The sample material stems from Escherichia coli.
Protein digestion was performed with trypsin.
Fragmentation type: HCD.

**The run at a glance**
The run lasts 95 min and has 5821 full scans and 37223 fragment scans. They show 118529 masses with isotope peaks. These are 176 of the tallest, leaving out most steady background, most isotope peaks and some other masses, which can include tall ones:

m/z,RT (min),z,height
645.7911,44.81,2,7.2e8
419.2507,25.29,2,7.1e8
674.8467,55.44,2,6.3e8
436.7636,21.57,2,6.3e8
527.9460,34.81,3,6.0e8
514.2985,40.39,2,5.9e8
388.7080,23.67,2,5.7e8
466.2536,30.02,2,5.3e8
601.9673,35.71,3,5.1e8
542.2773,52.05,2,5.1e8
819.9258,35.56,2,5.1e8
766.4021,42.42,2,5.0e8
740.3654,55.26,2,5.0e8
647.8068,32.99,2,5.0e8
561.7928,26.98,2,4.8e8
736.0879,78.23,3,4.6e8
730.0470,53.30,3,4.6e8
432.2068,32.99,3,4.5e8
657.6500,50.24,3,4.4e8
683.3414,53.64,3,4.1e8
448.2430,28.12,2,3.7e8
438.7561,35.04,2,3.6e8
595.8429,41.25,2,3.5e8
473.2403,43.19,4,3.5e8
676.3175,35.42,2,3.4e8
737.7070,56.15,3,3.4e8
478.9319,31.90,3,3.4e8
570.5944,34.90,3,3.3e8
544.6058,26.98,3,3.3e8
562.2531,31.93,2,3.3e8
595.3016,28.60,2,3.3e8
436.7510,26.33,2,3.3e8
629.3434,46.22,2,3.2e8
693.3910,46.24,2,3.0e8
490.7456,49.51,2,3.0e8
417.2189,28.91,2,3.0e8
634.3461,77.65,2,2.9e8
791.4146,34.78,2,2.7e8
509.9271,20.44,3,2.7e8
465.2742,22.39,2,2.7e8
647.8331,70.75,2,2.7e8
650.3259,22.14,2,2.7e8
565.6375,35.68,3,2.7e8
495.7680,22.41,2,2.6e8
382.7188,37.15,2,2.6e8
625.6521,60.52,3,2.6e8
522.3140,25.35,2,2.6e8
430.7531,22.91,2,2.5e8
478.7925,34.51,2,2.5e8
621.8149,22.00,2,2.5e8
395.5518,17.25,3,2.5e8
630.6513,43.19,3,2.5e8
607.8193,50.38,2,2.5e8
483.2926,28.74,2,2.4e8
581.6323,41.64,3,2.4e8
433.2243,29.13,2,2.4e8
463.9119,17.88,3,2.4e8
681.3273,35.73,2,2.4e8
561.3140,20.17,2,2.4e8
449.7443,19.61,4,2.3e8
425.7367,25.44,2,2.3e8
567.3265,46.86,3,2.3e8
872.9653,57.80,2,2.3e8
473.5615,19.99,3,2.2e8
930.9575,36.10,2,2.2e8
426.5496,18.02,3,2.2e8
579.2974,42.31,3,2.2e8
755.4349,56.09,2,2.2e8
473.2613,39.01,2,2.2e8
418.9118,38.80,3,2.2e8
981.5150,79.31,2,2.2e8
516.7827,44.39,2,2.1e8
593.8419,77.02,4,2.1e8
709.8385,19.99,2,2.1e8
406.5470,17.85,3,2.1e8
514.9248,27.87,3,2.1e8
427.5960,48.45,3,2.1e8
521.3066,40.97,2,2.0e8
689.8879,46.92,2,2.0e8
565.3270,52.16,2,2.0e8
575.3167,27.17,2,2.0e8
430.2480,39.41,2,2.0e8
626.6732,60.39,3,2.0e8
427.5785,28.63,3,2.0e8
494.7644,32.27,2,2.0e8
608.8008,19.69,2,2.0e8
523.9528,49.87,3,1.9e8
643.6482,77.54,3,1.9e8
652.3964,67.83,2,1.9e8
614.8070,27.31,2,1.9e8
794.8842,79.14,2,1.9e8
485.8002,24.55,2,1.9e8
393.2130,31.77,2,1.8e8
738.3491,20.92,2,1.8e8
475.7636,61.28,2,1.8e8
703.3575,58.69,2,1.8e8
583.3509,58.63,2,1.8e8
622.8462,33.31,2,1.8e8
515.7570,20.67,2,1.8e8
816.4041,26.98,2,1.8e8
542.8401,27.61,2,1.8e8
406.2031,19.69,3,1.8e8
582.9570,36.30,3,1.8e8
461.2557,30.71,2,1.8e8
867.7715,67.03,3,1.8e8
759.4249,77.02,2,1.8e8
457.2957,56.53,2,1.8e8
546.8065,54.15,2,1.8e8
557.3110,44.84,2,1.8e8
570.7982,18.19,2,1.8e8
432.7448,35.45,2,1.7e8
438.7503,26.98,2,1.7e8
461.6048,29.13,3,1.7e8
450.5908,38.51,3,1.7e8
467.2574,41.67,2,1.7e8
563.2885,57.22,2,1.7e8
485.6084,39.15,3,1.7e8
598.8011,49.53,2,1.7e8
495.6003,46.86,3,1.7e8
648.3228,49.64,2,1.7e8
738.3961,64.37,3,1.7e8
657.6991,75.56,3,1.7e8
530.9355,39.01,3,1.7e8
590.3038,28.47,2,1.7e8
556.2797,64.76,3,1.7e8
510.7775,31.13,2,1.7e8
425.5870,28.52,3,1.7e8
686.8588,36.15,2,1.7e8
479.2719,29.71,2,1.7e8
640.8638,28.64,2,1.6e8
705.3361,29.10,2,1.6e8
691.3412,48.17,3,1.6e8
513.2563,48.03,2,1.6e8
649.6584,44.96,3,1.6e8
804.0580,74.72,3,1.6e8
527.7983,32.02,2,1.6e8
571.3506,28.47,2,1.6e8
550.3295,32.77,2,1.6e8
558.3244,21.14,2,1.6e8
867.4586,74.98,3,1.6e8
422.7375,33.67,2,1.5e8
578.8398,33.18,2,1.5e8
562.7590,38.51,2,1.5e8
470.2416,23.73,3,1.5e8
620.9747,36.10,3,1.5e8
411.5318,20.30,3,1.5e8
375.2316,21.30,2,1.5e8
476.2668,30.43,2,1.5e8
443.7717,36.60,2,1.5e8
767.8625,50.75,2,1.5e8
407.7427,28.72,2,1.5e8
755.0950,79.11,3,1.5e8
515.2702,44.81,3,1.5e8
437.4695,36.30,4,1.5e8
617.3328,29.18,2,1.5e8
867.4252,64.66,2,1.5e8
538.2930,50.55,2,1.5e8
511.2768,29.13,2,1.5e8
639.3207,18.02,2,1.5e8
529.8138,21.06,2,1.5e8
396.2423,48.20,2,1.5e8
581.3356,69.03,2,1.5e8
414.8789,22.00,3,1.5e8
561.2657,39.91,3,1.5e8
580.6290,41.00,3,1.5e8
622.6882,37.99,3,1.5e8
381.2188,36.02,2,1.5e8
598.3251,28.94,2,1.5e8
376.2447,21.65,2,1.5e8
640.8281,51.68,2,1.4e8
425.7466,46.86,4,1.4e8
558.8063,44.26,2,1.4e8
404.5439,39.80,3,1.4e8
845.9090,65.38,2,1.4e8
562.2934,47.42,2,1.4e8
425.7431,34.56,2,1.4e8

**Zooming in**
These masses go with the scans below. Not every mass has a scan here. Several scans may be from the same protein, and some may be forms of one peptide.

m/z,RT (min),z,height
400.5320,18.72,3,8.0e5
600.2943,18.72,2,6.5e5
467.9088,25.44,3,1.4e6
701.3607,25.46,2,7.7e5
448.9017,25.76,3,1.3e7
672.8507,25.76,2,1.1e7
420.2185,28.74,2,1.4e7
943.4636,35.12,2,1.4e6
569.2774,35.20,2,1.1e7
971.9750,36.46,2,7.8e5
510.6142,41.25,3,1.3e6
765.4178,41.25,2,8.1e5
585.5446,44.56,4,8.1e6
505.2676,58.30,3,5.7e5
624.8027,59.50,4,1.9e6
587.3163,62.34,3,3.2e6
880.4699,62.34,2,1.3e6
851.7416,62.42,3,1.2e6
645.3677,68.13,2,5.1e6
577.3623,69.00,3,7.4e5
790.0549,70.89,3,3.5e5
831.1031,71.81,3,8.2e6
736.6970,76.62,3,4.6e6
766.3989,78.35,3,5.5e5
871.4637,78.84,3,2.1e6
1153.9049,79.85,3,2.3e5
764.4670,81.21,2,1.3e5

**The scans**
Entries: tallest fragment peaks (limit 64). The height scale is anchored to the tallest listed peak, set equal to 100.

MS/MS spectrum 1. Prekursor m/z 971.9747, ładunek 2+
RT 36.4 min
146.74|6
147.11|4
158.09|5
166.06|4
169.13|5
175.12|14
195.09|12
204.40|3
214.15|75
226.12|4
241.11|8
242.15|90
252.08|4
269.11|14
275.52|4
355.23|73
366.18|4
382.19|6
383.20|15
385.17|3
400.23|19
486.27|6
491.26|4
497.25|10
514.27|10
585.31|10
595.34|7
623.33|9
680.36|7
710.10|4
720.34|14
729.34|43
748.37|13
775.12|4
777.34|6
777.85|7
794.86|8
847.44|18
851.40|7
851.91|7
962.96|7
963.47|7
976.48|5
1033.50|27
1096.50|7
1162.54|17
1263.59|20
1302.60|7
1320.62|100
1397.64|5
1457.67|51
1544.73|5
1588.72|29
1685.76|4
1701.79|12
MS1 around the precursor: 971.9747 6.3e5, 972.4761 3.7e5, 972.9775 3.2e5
Matches:
1. [+57.0215]-ALLMHGTEGEVYANPQR (prob. 75%)
From: Uncharacterized protein YbiB (ybiB, P30177), if the peptide is right
Peak identities:
- y12, 1320.62
- b2, 242.15
- a2, 214.15
- b3, 355.23
- y13, 1457.67
- y13^2, 729.34
- y14, 1588.72
- y9, 1033.50
- y11, 1263.59
- y3, 400.23
- y7, 847.44
- y10, 1162.54
- y3-17, 383.20
- y1, 175.12
- MH internal, 269.11
- y13-18^2, 720.34
- y6, 748.37
- y15, 1701.79
- HG internal, 195.09
- y4, 514.27
- y4-17, 497.25
- y5, 585.31
- b5, 623.33
- y14^2, 794.86
- MH-28 internal, 241.11
- b6, 680.36
- p-17^2, 963.47
- y12-18, 1302.60
- a5, 595.34
- p-18^2, 962.96
- b10, 1096.50
- y15^2, 851.40
- b4, 486.27
- LMH internal, 382.19
- y8, 976.48
- y1-17, 158.09
- PQ internal, 226.12

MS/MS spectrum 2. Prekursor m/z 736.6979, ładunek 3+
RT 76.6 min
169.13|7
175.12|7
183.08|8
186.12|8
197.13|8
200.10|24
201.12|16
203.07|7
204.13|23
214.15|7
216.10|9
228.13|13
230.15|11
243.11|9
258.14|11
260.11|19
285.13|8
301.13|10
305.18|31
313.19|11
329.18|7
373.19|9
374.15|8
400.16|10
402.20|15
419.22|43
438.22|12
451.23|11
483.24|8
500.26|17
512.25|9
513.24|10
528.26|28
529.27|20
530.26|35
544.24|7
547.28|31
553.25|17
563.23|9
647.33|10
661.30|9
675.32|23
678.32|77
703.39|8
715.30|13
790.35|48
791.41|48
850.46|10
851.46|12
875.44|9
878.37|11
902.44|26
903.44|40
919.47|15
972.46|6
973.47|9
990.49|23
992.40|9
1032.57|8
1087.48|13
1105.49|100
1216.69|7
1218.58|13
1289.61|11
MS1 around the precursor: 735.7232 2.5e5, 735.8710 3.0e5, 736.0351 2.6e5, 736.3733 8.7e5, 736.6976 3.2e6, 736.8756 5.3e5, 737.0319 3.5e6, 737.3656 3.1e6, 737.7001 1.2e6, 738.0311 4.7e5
Matches:
1. LNYHFDISDIAQLMQNTGK (prob. 99%)
From: Protein YiiM (yiiM, P32157)
Peak identities:
- b9, 1105.49
- y6, 678.32
- y7, 791.41
- b6, 790.35
- y4, 419.22
- b7, 903.44
- y5-17, 530.26
- y3, 305.18
- y5, 547.28
- b4, 528.26
- y8-17, 902.44
- AQ internal, 200.10
- y2, 204.13
- b5, 675.32
- y5-18, 529.27
- MQ internal, 260.11
- a4, 500.26
- b9^2, 553.25
- IS internal, 201.12
- y8, 919.47
- y4-17, 402.20
- b9-18, 1087.48
- b2, 228.13
- b10, 1218.58
- y8-18^2, 451.23
- IAQ internal, 313.19
- b11, 1289.61
- HFD internal, 400.16
- YH internal, 301.13
- a5, 647.33
- a7, 875.44
- YHFD internal, 563.23
- QN internal, 243.11
- y9-17, 973.47
- b3-18, 373.19
- y6-17, 661.30
- NT internal, 216.10
- HF internal, 285.13
- MQN internal, 374.15
- y2-18, 186.12
- SD internal, 203.07
- b9-18^2, 544.24
- b8-18, 972.46

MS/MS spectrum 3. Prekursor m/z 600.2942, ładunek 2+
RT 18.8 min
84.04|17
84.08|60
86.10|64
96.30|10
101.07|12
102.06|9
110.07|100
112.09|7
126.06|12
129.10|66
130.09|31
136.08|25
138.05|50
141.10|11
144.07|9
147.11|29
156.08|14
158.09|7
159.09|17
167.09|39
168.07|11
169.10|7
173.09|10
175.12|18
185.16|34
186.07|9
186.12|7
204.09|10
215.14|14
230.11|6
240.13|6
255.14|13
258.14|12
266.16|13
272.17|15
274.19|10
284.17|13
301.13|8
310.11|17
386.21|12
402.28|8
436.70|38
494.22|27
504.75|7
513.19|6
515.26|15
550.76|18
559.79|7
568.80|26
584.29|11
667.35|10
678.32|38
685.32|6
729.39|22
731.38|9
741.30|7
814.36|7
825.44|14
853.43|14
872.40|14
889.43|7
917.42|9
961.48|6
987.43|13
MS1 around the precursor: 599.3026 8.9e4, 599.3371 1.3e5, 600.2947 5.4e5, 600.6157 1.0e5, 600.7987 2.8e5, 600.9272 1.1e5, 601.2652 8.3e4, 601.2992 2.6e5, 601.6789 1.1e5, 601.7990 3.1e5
Matches:
1. VIDH[+57.0215]YENPR (prob. 75%)
From: Iron-sulfur cluster assembly scaffold protein IscU (iscU, P0ACD6), if the peptide is right
Peak identities:
- H immonium, 110.07
- L/I immonium, 86.10
- y6^2, 436.70
- y5, 678.32
- a2, 185.16
- y7^2, 494.22
- Y immonium, 136.08
- y1, 175.12
- y8^2, 550.76
- E-18 immonium, 84.04
- y4, 515.26
- y2, 272.17
- y6, 872.40
- y7, 987.43
- y2-17, 255.14
- y3, 386.21
- E immonium, 102.06
- y1-17, 158.09
- R-17 immonium, 112.09

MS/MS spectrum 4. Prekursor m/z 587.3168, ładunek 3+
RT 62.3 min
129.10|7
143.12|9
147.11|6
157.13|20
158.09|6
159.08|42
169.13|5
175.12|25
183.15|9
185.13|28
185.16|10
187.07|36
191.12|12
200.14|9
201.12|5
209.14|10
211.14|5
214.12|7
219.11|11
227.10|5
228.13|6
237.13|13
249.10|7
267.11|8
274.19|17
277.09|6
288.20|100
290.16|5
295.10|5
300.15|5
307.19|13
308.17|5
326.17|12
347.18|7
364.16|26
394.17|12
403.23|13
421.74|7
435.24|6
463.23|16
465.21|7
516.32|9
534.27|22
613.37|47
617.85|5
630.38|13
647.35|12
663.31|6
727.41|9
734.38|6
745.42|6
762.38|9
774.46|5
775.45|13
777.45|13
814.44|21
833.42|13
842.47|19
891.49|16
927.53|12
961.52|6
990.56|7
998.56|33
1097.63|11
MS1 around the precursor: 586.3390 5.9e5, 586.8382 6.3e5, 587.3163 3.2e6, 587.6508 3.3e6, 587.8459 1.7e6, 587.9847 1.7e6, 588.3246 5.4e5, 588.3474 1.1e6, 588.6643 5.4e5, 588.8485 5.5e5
Matches:
1. DALPEHVAISNPLDLR (prob. 99%)
From: Peptidyl-lysine N-acetyltransferase PatZ (patZ, P76594)
Peak identities:
- y2, 288.20
- y5, 613.37
- a2, 159.08
- b2, 187.07
- y9, 998.56
- AL internal, 185.13
- PEH internal, 364.16
- y1, 175.12
- PEHVA internal, 534.27
- y7, 814.44
- AL-28 internal, 157.13
- PEHV internal, 463.23
- y5^2, 307.19
- b8, 833.42
- HV internal, 237.13
- y3, 403.23
- PEHVAI internal, 647.35
- y8, 927.53
- PLD internal, 326.17
- y10, 1097.63
- HV-28 internal, 209.14
- y4, 516.32
- b7, 762.38
- y6, 727.41
- LP-28 internal, 183.15
- EH internal, 267.11
- EH-18 internal, 249.10
- b6, 663.31
- a7, 734.38
- y1-17, 158.09
- PE internal, 227.10
- HVA internal, 308.17
- IS internal, 201.12
- y11^2, 617.85
- b3, 300.15
- LP internal, 211.14

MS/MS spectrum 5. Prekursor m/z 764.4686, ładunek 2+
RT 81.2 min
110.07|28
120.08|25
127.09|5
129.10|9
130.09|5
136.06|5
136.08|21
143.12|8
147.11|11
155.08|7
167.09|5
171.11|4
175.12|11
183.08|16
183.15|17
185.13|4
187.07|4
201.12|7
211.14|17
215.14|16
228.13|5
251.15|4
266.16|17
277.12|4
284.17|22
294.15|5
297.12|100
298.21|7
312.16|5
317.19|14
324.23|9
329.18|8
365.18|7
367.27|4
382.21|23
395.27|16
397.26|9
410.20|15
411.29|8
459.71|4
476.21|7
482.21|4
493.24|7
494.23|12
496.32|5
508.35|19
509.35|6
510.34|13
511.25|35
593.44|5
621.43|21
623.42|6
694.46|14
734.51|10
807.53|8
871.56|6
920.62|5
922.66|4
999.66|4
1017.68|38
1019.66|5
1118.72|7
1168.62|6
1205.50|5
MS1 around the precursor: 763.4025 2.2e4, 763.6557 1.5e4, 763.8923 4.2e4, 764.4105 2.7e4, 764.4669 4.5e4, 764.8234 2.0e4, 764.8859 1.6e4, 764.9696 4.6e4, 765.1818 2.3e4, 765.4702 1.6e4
Matches:
1. [-17.0265]-QANLTPLLAILLHK (prob. 99%)
From: Uncharacterized protein YbiB (ybiB, P30177)
Peak identities:
- b3, 297.12
- y9, 1017.68
- b5, 511.25
- H immonium, 110.07
- a4, 382.21
- y2, 284.17
- PLLAIL internal, 621.43
- PLLAI internal, 508.35
- PL-28 internal, 183.15
- y2-18, 266.16
- PL internal, 211.14
- b2, 183.08
- PLLA internal, 395.27
- LT internal, 215.14
- b4, 410.20
- y6, 694.46
- y4, 510.34
- b5-17, 494.23
- y1, 147.11
- y3, 397.26
- PLL internal, 324.23
- y1-18, 129.10
- y7, 807.53
- LLAI internal, 411.29
- NLT internal, 329.18
- LLA internal, 298.21
- b5-18, 493.24
- y10, 1118.72
- a2, 155.08
- y5, 623.42
- y9^2, 509.35
- y8, 920.62
- NL internal, 228.13
- y1-17, 130.09
- LH internal, 251.15
- LA internal, 185.13

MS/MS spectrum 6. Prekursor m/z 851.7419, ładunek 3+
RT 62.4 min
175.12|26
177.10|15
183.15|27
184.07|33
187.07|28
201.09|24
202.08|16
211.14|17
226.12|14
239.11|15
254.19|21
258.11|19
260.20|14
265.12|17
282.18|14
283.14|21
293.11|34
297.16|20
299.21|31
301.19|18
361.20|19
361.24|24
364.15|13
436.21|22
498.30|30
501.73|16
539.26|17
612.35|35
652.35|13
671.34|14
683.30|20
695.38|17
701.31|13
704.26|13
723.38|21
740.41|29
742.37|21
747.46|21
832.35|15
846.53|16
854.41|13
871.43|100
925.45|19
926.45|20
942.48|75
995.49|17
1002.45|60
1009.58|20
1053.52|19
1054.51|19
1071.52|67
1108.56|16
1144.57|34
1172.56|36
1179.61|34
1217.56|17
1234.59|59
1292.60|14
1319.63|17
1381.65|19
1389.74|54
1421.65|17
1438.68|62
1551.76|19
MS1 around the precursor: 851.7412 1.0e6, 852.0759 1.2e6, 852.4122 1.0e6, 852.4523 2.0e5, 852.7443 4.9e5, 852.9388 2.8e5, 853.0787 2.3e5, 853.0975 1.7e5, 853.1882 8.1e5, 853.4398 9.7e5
Matches:
1. [+57.0215]-IKGEGEAEMLGFYEAMQNHTIK (prob. 60%)
2. IK[+57.0215]GEGEAEMLGFYEAMQNHTIK (prob. 10%)
From: Uncharacterized protein YbiB (ybiB, P30177), if the peptide is right
Peak identities (first sequence):
- y8, 942.48
- y9, 1071.52
- y12, 1438.68
- b9, 1002.45
- y10, 1234.59
- b11, 1172.56
- y5, 612.35
- YE internal, 293.11
- b2, 299.21
- y4, 498.30
- y6, 740.41
- GE internal, 187.07
- EA internal, 201.09
- y3, 361.24
- b8^2, 436.21
- b7, 742.37
- y6-17, 723.38
- y8-17+i, 926.45
- y9-18, 1053.52
- y8-17, 925.45
- GEA internal, 258.11
- y11, 1381.65
- y13, 1551.76
- b12, 1319.63
- y10-17, 1217.56
- YE-28 internal, 265.12
- y12-17, 1421.65
- b9^2, 501.73
- HT internal, 239.11
- y2, 260.20
- b2-17, 282.18
- b6, 671.34
- YEA internal, 364.15

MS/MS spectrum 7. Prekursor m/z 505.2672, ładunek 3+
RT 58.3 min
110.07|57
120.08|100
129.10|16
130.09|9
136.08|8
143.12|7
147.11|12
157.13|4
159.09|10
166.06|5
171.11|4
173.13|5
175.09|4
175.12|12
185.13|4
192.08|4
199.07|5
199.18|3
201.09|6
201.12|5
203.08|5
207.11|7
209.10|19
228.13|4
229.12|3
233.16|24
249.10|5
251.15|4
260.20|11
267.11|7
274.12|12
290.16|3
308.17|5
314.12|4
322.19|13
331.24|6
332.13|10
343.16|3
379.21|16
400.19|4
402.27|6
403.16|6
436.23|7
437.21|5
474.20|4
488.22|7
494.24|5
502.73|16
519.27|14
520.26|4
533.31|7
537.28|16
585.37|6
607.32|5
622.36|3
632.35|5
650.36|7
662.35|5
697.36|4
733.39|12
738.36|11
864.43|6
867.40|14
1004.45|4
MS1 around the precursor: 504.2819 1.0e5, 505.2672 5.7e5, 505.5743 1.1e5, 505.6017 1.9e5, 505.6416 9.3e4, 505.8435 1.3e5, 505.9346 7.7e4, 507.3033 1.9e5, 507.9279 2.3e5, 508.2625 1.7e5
Matches:
1. AHLNTLMAEMAALK (prob. 99%)
From: Uncharacterized HTH-type transcriptional regulator YieP (yieP, P31475)
Peak identities:
- H immonium, 110.07
- b2, 209.10
- y1-18, 129.10
- b5, 537.28
- b5-18, 519.27
- b3, 322.19
- y1, 147.11
- y7, 733.39
- MAA internal, 274.12
- y2, 260.20
- MAE internal, 332.13
- y1-17, 130.09
- y5, 533.31
- b4, 436.23
- b6, 650.36
- y4, 402.27
- AEMA internal, 403.16
- y8, 864.43
- y3, 331.24
- y6, 662.35
- b6-18, 632.35
- MAE-18 internal, 314.12
- a6, 622.36

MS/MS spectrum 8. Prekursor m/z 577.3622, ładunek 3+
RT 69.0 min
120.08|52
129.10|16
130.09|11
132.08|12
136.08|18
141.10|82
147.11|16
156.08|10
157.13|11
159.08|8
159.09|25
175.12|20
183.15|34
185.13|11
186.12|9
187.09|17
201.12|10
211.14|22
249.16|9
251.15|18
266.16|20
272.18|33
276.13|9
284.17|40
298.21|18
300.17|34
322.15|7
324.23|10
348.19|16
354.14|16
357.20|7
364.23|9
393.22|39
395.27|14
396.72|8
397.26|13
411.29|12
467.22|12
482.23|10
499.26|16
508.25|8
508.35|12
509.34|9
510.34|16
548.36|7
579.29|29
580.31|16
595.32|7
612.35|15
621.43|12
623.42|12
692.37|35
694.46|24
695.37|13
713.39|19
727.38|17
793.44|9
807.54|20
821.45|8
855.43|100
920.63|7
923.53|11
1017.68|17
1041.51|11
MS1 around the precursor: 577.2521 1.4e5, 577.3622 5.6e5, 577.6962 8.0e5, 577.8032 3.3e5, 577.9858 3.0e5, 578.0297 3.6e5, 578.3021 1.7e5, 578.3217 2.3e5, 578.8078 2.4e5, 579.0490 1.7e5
Compared with scan 5, this peptide measures about 202.14 Da heavier. Shared peaks include scan 5's y3, y4, y5, y6, y7, y8, y9 and y9^2. Moved by the same mass: that scan's b3 to 499.26 (b4 here), b4 to 612.35 (b5 here), b5 to 713.39 (b6 here).
Matches:
1. [+57.0215]-KQANLTPLLAILLHK (prob. 70%)
2. K[+57.0215]QANLTPLLAILLHK (prob. 15%)
From: Uncharacterized protein YbiB (ybiB, P30177)
Peak identities (first sequence):
- y2, 284.17
- y6, 694.46
- y7, 807.54
- y2-18, 266.16
- b6, 713.39
- LLA internal, 298.21
- y9, 1017.68
- y4, 510.34
- y1, 147.11
- b6-18^2, 348.19
- b4, 499.26
- y1-18, 129.10
- b5, 612.35
- PLLA internal, 395.27
- y3, 397.26
- PLLAIL internal, 621.43
- LLAI internal, 411.29
- y5, 623.42
- PLLAI internal, 508.35
- b8, 923.53
- y1-17, 130.09
- PLL internal, 324.23
- b4-17, 482.23
- LLH internal, 364.23
- y9^2, 509.34
- b1, 186.12
- b7-18^2, 396.72
- b5-17, 595.32
- b6^2, 357.20
- y8, 920.63

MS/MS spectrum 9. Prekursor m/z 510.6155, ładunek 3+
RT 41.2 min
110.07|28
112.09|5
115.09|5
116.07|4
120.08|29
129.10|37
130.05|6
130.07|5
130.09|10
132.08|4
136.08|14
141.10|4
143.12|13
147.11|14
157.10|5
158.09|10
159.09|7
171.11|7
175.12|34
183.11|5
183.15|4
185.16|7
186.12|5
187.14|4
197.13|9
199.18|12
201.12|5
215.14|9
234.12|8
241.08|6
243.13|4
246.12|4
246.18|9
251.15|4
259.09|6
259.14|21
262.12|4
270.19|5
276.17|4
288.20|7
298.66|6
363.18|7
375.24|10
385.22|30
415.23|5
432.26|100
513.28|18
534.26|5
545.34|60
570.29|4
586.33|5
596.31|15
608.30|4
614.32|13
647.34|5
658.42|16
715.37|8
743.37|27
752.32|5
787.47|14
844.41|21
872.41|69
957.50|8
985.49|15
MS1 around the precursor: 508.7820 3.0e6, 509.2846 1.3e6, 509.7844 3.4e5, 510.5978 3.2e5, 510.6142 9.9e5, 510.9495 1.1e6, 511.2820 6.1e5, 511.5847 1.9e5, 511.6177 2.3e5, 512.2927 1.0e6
Matches:
1. RIDQTEEILGVTR (prob. 99%)
From: Peptidyl-lysine N-acetyltransferase PatZ (patZ, P76594)
Peak identities:
- y4, 432.26
- b7, 872.41
- y5, 545.34
- GV-28 internal, 129.10
- y1, 175.12
- b3, 385.22
- b6, 743.37
- a7, 844.41
- y2-17, 259.14
- b4, 513.28
- y6, 658.42
- b5-18, 596.31
- b8, 985.49
- y7, 787.47
- b5, 614.32
- LG-28 internal, 143.12
- y1-17, 158.09
- y3, 375.24
- EI-28 internal, 215.14
- a6, 715.37
- a8, 957.50
- b6-18^2, 363.18
- LG internal, 171.11
- b5-18^2, 298.66
- EE internal, 259.09
- EE-18 internal, 241.08
- y4-17, 415.23
- VT internal, 201.12
- GV internal, 157.10
- a5, 586.33
- b2, 270.19
- VT-18 internal, 183.11
- R-17 immonium, 112.09
- y2, 276.17
- EI internal, 243.13

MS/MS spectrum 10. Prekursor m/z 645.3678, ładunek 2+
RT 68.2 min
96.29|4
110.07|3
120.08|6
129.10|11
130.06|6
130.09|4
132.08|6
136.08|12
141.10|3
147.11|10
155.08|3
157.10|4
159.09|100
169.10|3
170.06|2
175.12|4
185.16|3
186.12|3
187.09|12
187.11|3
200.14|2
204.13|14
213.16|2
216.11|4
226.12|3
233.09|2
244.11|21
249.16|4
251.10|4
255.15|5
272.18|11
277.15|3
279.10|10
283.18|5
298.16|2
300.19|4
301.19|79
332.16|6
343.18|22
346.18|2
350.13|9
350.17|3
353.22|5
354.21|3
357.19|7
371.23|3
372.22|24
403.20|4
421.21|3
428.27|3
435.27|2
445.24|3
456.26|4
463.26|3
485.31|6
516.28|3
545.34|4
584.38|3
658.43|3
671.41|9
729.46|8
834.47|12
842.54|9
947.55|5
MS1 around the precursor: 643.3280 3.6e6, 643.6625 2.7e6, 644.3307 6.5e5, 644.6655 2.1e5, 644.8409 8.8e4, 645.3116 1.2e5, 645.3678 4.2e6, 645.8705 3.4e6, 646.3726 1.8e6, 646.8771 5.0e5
Matches:
1. VGWLYSVIAPGK (prob. 99%)
From: Protein YiiM (yiiM, P32157)
Peak identities:
- W immonium, 159.09
- y3, 301.19
- y4, 372.22
- b3, 343.18
- GW internal, 244.11
- y2, 204.13
- Y immonium, 136.08
- y8, 834.47
- a2, 129.10
- y1, 147.11
- y7, 671.41
- GWL internal, 357.19
- y5, 485.31
- YSV-18 internal, 332.16
- y3-18, 283.18
- y9, 947.55
- b4, 456.26
- GW-28 internal, 216.11
- YS internal, 251.10
- b2, 157.10
- SVI internal, 300.19
- y1-17, 130.09
- LY-28 internal, 249.16
- y4-18, 354.21
- SVIA internal, 371.23
- y2-18, 186.12
- y2-17, 187.11
- APG internal, 226.12
- AP internal, 169.10
- a4, 428.27
- YSV internal, 350.17
- y6, 584.38
- LY internal, 277.15
- PG internal, 155.08
- AP-28 internal, 141.10
- VI-28 internal, 185.16
- YS-18 internal, 233.09
- VI internal, 213.16
Likely interfering peptide: YDAVIALGTVIR, 2+, precursor 645.88. Ions: y1 175.12, b2 279.10, b3 350.13, y5 545.34, y6 658.43, y7 729.46, y8 842.54

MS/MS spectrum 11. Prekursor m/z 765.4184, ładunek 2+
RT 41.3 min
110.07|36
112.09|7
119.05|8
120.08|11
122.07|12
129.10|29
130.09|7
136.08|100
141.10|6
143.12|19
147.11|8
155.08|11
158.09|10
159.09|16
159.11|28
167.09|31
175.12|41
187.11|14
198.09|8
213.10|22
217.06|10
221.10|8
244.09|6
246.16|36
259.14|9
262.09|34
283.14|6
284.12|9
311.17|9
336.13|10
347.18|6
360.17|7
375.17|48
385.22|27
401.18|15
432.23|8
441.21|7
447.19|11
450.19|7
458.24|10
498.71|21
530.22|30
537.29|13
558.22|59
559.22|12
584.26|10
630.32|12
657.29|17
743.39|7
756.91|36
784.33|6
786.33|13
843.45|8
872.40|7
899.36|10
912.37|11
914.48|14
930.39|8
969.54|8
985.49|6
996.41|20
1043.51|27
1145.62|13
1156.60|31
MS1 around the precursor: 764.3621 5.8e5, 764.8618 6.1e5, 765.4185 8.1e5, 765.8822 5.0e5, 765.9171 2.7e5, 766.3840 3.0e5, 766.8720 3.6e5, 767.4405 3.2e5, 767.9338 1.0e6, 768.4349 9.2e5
The same neutral mass as scan 9, in a different charge state and at about the same time. Recurring here: that scan's b3, b8 and y1.
Matches:
1. RIDQTEEILGVTR (prob. 90%)
From: Peptidyl-lysine N-acetyltransferase PatZ (patZ, P76594)
Peak identities:
- y1, 175.12
- p-17^2, 756.91
- b3, 385.22
- y10, 1145.62
- y1-17, 158.09
- y2-17, 259.14
- R-17 immonium, 112.09
- b8, 985.49

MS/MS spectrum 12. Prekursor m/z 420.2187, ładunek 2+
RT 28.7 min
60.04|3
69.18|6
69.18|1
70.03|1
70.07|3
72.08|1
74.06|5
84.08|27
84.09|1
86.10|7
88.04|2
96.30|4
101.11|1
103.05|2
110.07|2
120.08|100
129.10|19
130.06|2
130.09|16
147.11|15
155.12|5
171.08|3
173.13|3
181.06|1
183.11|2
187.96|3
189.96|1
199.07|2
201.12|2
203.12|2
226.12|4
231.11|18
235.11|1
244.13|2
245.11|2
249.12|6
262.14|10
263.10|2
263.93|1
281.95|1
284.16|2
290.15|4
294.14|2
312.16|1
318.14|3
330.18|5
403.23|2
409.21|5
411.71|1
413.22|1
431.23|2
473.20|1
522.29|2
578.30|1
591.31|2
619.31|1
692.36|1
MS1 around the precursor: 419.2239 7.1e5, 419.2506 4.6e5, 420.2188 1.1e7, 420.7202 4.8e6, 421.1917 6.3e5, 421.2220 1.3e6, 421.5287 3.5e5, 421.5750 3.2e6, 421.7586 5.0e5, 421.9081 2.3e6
Matches:
1. VMLSFDK (prob. 95%)
From: High-affinity branched-chain amino acid transport ATP-binding protein LivF (livF, P22731)
Peak identities:
- F immonium, 120.08
- K-17 immonium, 84.08
- y1-18, 129.10
- b2, 231.11
- y1-17, 130.09
- y1, 147.11
- y2, 262.14
- L/I immonium, 86.10
- y3, 409.21
- S immonium, 60.04
- LS-28 internal, 173.13
- b4, 431.23
- y2-18, 244.13
- LS-18 internal, 183.11
- y5-18, 591.31
- FD internal, 263.10
- a4, 403.23
- LS internal, 201.12
- D immonium, 88.04
- a2, 203.12
- y2-17, 245.11
- K immonium, 101.11
- b5, 578.30
- b4-18, 413.22
- V immonium, 72.08
- SF internal, 235.11
- p-17^2, 411.71

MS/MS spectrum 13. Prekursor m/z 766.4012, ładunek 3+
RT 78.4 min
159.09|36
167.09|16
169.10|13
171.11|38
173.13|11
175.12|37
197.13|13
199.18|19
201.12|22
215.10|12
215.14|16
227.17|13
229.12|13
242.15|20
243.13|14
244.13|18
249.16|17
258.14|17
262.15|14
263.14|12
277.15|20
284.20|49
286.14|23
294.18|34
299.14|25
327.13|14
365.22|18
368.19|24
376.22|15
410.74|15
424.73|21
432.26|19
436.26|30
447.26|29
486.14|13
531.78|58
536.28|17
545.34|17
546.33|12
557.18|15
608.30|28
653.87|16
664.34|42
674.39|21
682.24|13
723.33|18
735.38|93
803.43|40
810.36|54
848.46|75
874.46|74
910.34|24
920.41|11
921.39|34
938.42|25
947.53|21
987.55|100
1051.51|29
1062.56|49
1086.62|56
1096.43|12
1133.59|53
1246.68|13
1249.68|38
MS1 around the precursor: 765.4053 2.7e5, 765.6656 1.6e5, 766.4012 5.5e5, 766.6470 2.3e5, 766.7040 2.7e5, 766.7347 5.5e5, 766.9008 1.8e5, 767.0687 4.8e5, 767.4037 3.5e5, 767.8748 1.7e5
Matches:
1. [+57.0215]-LDLHQAIVDAIIQSDGDAAFK (prob. 75%)
2. LDLH[+57.0215]QAIVDAIIQSDGDAAFK (prob. 10%)
From: Uncharacterized HTH-type transcriptional regulator YieP (yieP, P31475)
Peak identities (first sequence):
- b6, 735.38
- b7, 848.46
- b9^2, 531.78
- y8, 810.36
- b10, 1133.59
- AIV internal, 284.20
- b9, 1062.56
- b5, 664.34
- b1, 171.11
- y2, 294.18
- y9-17, 921.39
- y4, 436.26
- y10, 1051.51
- y6, 608.30
- y9, 938.42
- b6^2, 368.19
- b2, 286.14
- DL-28 internal, 201.12
- b7^2, 424.73
- b8, 947.53
- y2-17, 277.15
- IQ internal, 242.15
- II-28 internal, 199.18
- y3, 365.22
- y7, 723.33
- a2, 258.14
- b4, 536.28
- b11, 1246.68
- DL internal, 229.12
- II internal, 227.17
- VD internal, 215.10
- y9-18, 920.41

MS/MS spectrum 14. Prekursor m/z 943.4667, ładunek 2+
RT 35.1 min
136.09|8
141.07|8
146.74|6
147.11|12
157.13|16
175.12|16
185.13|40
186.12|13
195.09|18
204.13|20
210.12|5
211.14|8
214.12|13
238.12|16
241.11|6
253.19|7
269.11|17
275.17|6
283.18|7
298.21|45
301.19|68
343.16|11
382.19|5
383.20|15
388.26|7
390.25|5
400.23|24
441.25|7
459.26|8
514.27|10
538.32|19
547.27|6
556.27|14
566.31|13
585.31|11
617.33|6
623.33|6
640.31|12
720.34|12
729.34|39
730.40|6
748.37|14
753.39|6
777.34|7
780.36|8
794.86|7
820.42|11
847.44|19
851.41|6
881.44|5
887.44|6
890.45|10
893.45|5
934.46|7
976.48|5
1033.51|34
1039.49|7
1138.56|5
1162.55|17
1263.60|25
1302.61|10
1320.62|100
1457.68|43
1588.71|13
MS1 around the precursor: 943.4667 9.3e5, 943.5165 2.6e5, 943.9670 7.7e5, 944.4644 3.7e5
Matches:
1. ALLMHGTEGEVYANPQR (prob. 99%)
From: Uncharacterized protein YbiB (ybiB, P30177)
Peak identities:
- y12, 1320.62
- b3, 298.21
- y13, 1457.68
- b2, 185.13
- y13^2, 729.34
- y9, 1033.51
- y11, 1263.60
- y3, 400.23
- y7, 847.44
- a5, 538.32
- HG internal, 195.09
- MH internal, 269.11
- y10, 1162.55
- y1, 175.12
- a2, 157.13
- y3-17, 383.20
- y6, 748.37
- y14, 1588.71
- b5, 566.31
- y13-18^2, 720.34
- y5, 585.31
- y4, 514.27
- y12-18, 1302.61
- y14^2, 794.86
- p-18^2, 934.46
- b10, 1039.49
- y15^2, 851.41
- MH-28 internal, 241.11
- b6, 623.33
- y8, 976.48
- b11, 1138.56
- LMH internal, 382.19

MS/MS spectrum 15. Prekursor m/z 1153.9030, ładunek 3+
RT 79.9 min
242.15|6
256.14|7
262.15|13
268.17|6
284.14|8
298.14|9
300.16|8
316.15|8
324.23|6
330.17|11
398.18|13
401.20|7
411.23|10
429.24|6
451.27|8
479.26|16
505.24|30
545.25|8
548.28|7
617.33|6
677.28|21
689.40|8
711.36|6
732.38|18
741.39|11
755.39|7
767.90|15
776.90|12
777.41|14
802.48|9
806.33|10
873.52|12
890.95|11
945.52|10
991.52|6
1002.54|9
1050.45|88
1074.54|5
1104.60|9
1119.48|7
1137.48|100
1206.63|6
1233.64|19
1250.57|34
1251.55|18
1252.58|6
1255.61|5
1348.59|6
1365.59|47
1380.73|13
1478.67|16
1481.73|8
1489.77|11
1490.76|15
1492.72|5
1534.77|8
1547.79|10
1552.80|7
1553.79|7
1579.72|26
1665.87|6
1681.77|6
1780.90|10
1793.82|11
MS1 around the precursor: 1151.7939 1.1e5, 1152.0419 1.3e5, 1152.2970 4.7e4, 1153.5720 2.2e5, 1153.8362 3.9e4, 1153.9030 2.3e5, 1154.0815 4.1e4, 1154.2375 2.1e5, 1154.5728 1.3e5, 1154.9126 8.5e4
Matches:
1. LDIHPLLASGSEFTALDVTLDISPFEGDNESR via the M+1 peak (prob. 99%)
From: Peptidyl-lysine N-acetyltransferase PatZ (patZ, P76594)
Peak identities:
- y10, 1137.48
- y9, 1050.45
- y12, 1365.59
- y11, 1250.57
- y4, 505.24
- y14, 1579.72
- y6, 677.28
- b12, 1233.64
- b14-18^2, 732.38
- y13, 1478.67
- b4, 479.26
- b15-18^2, 767.90
- b15^2+i, 777.41
- y2, 262.15
- b13, 1380.73
- b8, 873.52
- b15^2, 776.90
- TLD internal, 330.17
- b17^2, 890.95
- y16, 1793.82
- b14^2, 741.39
- b17, 1780.90
- y7, 806.33
- b7, 802.48
- DVT-18 internal, 298.14
- b11, 1104.60
- DVT internal, 316.15
- y28-18^2, 1481.73
- a4, 451.27
- b29^2, 1534.77
- b6, 689.40
- ALD internal, 300.16
- TALD internal, 401.20
- y10-18, 1119.48
- b15, 1552.80
- b16, 1665.87
- PLL internal, 324.23
- LDVT internal, 429.24
- b12^2, 617.33

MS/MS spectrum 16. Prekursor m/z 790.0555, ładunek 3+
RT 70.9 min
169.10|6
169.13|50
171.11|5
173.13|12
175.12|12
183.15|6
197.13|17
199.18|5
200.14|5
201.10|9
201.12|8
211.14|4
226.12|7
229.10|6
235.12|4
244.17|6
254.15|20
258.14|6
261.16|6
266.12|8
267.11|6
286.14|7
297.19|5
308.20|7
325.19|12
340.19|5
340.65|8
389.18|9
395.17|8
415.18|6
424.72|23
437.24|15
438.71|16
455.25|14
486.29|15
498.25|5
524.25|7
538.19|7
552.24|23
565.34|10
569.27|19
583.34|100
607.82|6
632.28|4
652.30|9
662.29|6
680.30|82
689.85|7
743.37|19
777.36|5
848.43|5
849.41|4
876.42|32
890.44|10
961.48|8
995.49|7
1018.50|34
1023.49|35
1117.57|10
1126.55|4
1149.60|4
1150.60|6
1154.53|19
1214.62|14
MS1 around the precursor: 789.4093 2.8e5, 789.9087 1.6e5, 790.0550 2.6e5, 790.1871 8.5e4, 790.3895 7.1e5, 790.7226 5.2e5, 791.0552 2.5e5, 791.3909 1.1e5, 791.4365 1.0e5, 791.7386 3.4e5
Matches:
1. [+57.0215]-LDEHQPVFMPVGAFC[+57.0215]PPLEK (prob. 85%)
From: Uncharacterized protein YbiB (ybiB, P30177)
Peak identities:
- y5, 583.34
- b5, 680.30
- PV-28 internal, 169.13
- b8, 1023.49
- y9, 1018.50
- b7, 876.42
- b4, 552.24
- PVG internal, 254.15
- b9, 1154.53
- y6, 743.37
- PV internal, 197.13
- b7^2, 438.71
- y4, 486.29
- PPLE internal, 437.24
- y11, 1214.62
- QPV internal, 325.19
- y7, 890.44
- y5-18, 565.34
- y10, 1117.57
- MP-28 internal, 201.10
- b6^2, 389.18
- a5, 652.30
- y8, 961.48
- EHQ internal, 395.17
- HQ internal, 266.12
- b5^2, 340.65
- PPL internal, 308.20
- b2, 286.14
- a4, 524.25
- a8, 995.49
- QP internal, 226.12
- MP internal, 229.10
- a2, 258.14
- y11^2, 607.82
- EH internal, 267.11
- b5-18, 662.29
- b3, 415.18
- PL-28 internal, 183.15
- b6, 777.36
- b1, 171.11
- a7, 848.43
- PLE internal, 340.19
- PVGAFC[+57.0215] internal, 632.28
- PL internal, 211.14

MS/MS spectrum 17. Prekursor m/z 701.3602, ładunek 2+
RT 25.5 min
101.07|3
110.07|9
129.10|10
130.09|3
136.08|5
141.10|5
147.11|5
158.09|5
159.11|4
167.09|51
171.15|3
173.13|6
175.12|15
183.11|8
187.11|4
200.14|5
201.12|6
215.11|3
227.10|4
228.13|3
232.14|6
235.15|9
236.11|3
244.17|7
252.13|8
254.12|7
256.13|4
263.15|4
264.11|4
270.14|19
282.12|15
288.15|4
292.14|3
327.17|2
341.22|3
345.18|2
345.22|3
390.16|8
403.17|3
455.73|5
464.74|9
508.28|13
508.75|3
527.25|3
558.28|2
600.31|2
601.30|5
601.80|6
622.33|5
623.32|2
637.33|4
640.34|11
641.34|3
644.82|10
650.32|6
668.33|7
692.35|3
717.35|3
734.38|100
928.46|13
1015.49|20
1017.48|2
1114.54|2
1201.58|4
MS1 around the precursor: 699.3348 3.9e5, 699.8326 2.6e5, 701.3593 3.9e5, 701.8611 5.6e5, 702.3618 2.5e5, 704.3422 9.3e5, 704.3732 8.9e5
Matches:
1. LSSVSH[+57.0215]PEYIGR (prob. 90%)
From: Uncharacterized protein YbiB (ybiB, P30177)
Peak identities:
- y6, 734.38
- y8, 1015.49
- b3-18, 270.14
- SH[+57.0215] internal, 282.12
- y1, 175.12
- y7, 928.46
- y4, 508.28
- a6, 640.34
- y11^2, 644.82
- H immonium, 110.07
- y7^2, 464.74
- PEY internal, 390.16
- b2-18, 183.11
- b6, 668.33
- SH[+57.0215]-28 internal, 254.12
- a2, 173.13
- b6-18, 650.32
- b2, 201.12
- y2, 232.14
- y10^2+i, 601.80
- y10^2, 601.30
- Y immonium, 136.08
- y7-18^2, 455.73
- y1-17, 158.09
- y5, 637.33
- PE internal, 227.10
- SH[+57.0215]-18 internal, 264.11
- SV-28 internal, 159.11
- b3, 288.15
- SV internal, 187.11
- y6-17, 717.35
- p-18^2, 692.35
- H[+57.0215]P internal, 292.14
- y3, 345.22
- y2-17, 215.11

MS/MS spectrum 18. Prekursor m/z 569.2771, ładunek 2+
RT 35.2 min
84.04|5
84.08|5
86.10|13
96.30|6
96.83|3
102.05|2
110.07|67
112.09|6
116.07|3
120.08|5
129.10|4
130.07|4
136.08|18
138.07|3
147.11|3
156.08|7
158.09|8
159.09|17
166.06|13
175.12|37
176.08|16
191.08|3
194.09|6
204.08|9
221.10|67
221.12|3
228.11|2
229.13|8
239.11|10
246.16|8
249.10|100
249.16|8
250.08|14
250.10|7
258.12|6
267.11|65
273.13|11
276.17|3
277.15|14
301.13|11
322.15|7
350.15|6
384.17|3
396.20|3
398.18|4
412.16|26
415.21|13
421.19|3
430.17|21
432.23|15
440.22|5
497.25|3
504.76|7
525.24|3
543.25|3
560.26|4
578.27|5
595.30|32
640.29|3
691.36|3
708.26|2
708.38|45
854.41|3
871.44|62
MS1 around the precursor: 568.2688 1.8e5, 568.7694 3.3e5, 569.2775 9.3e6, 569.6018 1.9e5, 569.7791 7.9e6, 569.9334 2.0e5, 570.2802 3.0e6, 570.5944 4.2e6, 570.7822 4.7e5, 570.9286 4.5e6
Matches:
1. EHYLYWAR (prob. 99%)
From: Protein YiiM (yiiM, P32157)
Peak identities:
- b2-18, 249.10
- H immonium, 110.07
- b2, 267.11
- y6, 871.44
- y5, 708.38
- y1, 175.12
- y4, 595.30
- b3-18, 412.16
- b3, 430.17
- Y immonium, 136.08
- W immonium, 159.09
- y3, 432.23
- YL internal, 277.15
- y3-17, 415.21
- L/I immonium, 86.10
- HY-28 internal, 273.13
- HY internal, 301.13
- a2, 239.11
- y1-17, 158.09
- y2, 246.16
- y2-17, 229.13
- y7^2, 504.76
- YW-28 internal, 322.15
- YW internal, 350.15
- WA internal, 258.12
- R-17 immonium, 112.09
- y4-17, 578.27
- YLY internal, 440.22
- E-18 immonium, 84.04
- b4-18, 525.24
- y6-17, 854.41
- YWA internal, 421.19
- y5-17, 691.36
- b4, 543.25
- a1, 102.05

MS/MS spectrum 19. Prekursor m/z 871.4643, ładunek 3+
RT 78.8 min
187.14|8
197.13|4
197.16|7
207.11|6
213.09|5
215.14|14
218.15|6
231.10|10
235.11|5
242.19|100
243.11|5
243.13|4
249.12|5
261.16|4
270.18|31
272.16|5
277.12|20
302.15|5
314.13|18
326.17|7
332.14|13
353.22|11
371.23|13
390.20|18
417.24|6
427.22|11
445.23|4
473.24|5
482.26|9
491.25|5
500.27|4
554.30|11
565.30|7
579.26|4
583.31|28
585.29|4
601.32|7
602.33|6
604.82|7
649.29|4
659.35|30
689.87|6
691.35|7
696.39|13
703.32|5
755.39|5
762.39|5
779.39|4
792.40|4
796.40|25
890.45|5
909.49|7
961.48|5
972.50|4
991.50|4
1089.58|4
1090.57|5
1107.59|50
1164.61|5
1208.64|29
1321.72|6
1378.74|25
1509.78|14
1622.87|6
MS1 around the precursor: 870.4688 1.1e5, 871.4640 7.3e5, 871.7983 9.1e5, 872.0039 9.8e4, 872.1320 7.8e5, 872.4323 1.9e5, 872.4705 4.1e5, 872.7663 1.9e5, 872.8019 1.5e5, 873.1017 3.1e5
Matches:
1. [+57.0215]-VLTETIFELMGITPTLHGGQAQAK (prob. 75%)
From: Uncharacterized protein YbiB (ybiB, P30177), if the peptide is right
Peak identities:
- a2, 242.19
- y11, 1107.59
- b2, 270.18
- y7, 659.35
- y12, 1208.64
- b5-18, 583.31
- y8, 796.40
- y14, 1378.74
- FE internal, 277.12
- TET-18 internal, 314.13
- IFE internal, 390.20
- LT internal, 215.14
- y15, 1509.78
- b3, 371.23
- TET internal, 332.14
- b6-18, 696.39
- y11^2, 554.30
- b3-18, 353.22
- TE internal, 231.10
- b4-18, 482.26
- LT-28 internal, 187.14
- y9, 909.49
- b5, 601.32
- y12^2, 604.82
- y6, 602.33
- y16, 1622.87
- y13, 1321.72
- y2, 218.15
- y4, 417.24
- y14^2, 689.87
- GGQ internal, 243.11
- LMG internal, 302.15
- y11-17, 1090.57
- FE-28 internal, 249.12
- TE-18 internal, 213.09
- GIT internal, 272.16
- y15^2, 755.39
- ETIF internal, 491.25
- IF internal, 261.16
- LTET internal, 445.23
- y11-18, 1089.58
- LT-18 internal, 197.13
- EL internal, 243.13
- b4, 500.27
- b8-18, 972.50

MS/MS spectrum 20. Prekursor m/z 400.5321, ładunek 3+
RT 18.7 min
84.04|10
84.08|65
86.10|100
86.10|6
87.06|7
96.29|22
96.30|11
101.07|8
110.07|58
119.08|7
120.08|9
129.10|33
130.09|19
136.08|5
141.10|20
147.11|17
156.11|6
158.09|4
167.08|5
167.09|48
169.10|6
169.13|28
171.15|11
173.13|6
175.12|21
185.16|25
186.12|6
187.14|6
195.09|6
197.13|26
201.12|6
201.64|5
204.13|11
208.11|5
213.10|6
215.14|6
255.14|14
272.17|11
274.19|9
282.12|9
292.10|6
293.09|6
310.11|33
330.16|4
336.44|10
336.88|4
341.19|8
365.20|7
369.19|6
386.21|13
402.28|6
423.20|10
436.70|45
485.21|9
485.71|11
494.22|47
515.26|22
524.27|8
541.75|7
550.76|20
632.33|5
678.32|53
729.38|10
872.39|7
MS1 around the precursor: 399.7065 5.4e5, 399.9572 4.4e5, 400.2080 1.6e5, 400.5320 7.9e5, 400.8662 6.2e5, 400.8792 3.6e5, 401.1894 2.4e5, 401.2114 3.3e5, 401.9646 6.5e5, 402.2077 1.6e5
Matches:
1. VIDH[+57.0215]YENPR (prob. 90%)
From: Iron-sulfur cluster assembly scaffold protein IscU (iscU, P0ACD6)
Peak identities:
- L/I immonium, 86.10
- H immonium, 110.07
- y5, 678.32
- y7^2, 494.22
- y6^2, 436.70
- DH[+57.0215] internal, 310.11
- a2, 185.16
- y4, 515.26
- y1, 175.12
- y8^2, 550.76
- y2-17, 255.14
- y3, 386.21
- y2, 272.17
- y7-17^2, 485.71
- IDH[+57.0215] internal, 423.20
- E-18 immonium, 84.04
- y7-18^2, 485.21
- DH[+57.0215]-28 internal, 282.12
- N immonium, 87.06
- y6, 872.39
- y8-18^2, 541.75
- y3-17, 369.19
- Y immonium, 136.08
- y1-17, 158.09

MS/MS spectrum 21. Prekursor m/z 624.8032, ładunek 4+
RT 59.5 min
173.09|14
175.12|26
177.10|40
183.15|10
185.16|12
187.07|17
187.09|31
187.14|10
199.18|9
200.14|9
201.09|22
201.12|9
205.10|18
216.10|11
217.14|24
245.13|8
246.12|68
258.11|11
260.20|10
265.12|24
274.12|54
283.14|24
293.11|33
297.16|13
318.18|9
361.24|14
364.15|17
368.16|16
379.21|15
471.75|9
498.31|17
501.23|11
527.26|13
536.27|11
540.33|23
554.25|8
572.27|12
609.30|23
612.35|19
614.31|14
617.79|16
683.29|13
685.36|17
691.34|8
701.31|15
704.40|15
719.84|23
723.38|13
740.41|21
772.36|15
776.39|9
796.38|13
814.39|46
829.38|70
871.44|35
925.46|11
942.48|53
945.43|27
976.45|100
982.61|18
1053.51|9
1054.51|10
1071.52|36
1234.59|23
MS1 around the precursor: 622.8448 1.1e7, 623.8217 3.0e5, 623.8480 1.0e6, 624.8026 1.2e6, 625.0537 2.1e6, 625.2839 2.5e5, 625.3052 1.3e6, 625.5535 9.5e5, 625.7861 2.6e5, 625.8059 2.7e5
Matches:
1. IKGEGEAEMLGFYEAMQNHTIK (prob. 99%)
From: Uncharacterized protein YbiB (ybiB, P30177)
Peak identities:
- y8, 942.48
- b8, 814.39
- y9, 1071.52
- y7, 871.44
- b9, 945.43
- y12^2, 719.84
- y10, 1234.59
- y6, 740.41
- y5, 612.35
- YEA internal, 364.15
- y4, 498.31
- b7, 685.36
- GFY internal, 368.16
- y10^2, 617.79
- y3, 361.24
- b6, 614.31
- y9-18^2, 527.26
- y6-17, 723.38
- b8-18, 796.38
- y8-17, 925.46
- GEA internal, 258.11
- y9^2, 536.27
- y2, 260.20
- y9-17, 1054.51
- y9-18, 1053.51
- y13^2, 776.39
- y8^2, 471.75
- LGF internal, 318.18
- y11^2, 691.34

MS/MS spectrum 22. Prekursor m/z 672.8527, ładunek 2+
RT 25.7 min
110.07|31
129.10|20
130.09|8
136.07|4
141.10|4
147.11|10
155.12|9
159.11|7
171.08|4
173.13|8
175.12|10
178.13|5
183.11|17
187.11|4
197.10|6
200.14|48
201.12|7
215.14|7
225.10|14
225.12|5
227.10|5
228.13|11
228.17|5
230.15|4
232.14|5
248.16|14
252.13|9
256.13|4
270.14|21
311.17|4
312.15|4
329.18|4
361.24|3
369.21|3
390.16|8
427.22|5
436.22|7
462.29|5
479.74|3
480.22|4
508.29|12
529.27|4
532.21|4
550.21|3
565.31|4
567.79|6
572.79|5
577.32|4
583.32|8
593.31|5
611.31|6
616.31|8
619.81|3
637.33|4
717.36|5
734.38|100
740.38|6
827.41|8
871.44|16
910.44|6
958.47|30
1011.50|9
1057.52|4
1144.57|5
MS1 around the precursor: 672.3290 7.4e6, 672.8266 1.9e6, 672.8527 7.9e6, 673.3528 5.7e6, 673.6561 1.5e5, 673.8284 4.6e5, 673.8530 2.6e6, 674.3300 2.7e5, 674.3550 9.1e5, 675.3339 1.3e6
Relative to scan 17, the neutral mass is about 57.01 Da lighter. Recurring here: that scan's b2, y1, y2, y4, y5 and y6. Shifted by that mass, divided by the ion's charge: scan 17's b6 to 611.31, y7 to 871.44, y7^2 to 436.22, y8 to 958.47, y10^2 to 572.79.
Matches:
1. LSSVSHPEYIGR (prob. 90%)
From: Uncharacterized protein YbiB (ybiB, P30177)
Peak identities:
- y6, 734.38
- H immonium, 110.07
- y8, 958.47
- b3-18, 270.14
- b2-18, 183.11
- y7, 871.44
- SH internal, 225.10
- y4, 508.29
- y1, 175.12
- PEY internal, 390.16
- y11^2, 616.31
- a2, 173.13
- a6, 583.32
- y7^2, 436.22
- b2, 201.12
- SV-28 internal, 159.11
- SH-28 internal, 197.10
- b6, 611.31
- y10, 1144.57
- y7-18^2, 427.22
- b6-18, 593.31
- y10^2, 572.79
- y6-17, 717.36
- y2, 232.14
- PE internal, 227.10
- Y immonium, 136.07
- y5, 637.33
- SV internal, 187.11
- y9^2, 529.27
- b4-18, 369.21
- y8^2, 479.74

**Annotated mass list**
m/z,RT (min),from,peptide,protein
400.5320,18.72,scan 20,VIDH[+57.0215]YENPR,iscU
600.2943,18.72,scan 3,VIDH[+57.0215]YENPR (uncertain),"iscU, if the peptide is right"
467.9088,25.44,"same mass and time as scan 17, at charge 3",LSSVSH[+57.0215]PEYIGR,ybiB
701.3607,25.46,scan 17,LSSVSH[+57.0215]PEYIGR,ybiB
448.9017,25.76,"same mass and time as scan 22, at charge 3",LSSVSHPEYIGR,ybiB
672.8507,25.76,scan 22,LSSVSHPEYIGR,ybiB
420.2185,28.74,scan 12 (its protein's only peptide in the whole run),VMLSFDK,livF (rests on one peptide)
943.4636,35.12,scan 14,ALLMHGTEGEVYANPQR,ybiB
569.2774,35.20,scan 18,EHYLYWAR,yiiM
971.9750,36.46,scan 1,[+57.0215]-ALLMHGTEGEVYANPQR (uncertain),"ybiB, if the peptide is right"
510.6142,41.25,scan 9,RIDQTEEILGVTR,patZ
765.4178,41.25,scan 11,RIDQTEEILGVTR,patZ
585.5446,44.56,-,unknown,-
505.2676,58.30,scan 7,AHLNTLMAEMAALK,yieP
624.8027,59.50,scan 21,IKGEGEAEMLGFYEAMQNHTIK,ybiB
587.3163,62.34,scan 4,DALPEHVAISNPLDLR,patZ
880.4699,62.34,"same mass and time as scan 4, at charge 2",DALPEHVAISNPLDLR,patZ
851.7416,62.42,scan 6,[+57.0215]-IKGEGEAEMLGFYEAMQNHTIK (uncertain),"ybiB, if the peptide is right"
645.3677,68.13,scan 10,VGWLYSVIAPGK,yiiM
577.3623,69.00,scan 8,[+57.0215]-KQANLTPLLAILLHK (site uncertain),ybiB
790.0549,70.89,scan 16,[+57.0215]-LDEHQPVFMPVGAFC[+57.0215]PPLEK,ybiB
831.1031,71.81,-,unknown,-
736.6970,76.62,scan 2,LNYHFDISDIAQLMQNTGK,yiiM
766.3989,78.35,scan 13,[+57.0215]-LDLHQAIVDAIIQSDGDAAFK (site uncertain),yieP
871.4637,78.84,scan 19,[+57.0215]-VLTETIFELMGITPTLHGGQAQAK (uncertain),"ybiB, if the peptide is right"
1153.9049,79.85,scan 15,LDIHPLLASGSEFTALDVTLDISPFEGDNESR via the M+1 peak,patZ
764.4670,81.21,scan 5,[-17.0265]-QANLTPLLAILLHK,ybiB

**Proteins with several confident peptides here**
- Scans 2, 10 and 18: 3 peptides of Protein YiiM (yiiM, P32157). These scans cover residues 63-70 and 123-153 of its 224 residues.
- Scans 4, 9, 11 and 15: 3 peptides of Peptidyl-lysine N-acetyltransferase PatZ (patZ, P76594). These scans cover residues 328-343, 673-704 and 786-798 of its 886 residues.
- Scans 5, 8, 14, 16, 17, 21 and 22: 6 peptides of Uncharacterized protein YbiB (ybiB, P30177). These scans cover residues 51-72, 93-107, 148-167, 199-210 and 222-238 of its 320 residues. Scans 1, 6 and 19 may belong here too.
- Scans 7 and 13: 2 peptides of Uncharacterized HTH-type transcriptional regulator YieP (yieP, P31475). These scans cover residues 132-145 and 199-219 of its 230 residues.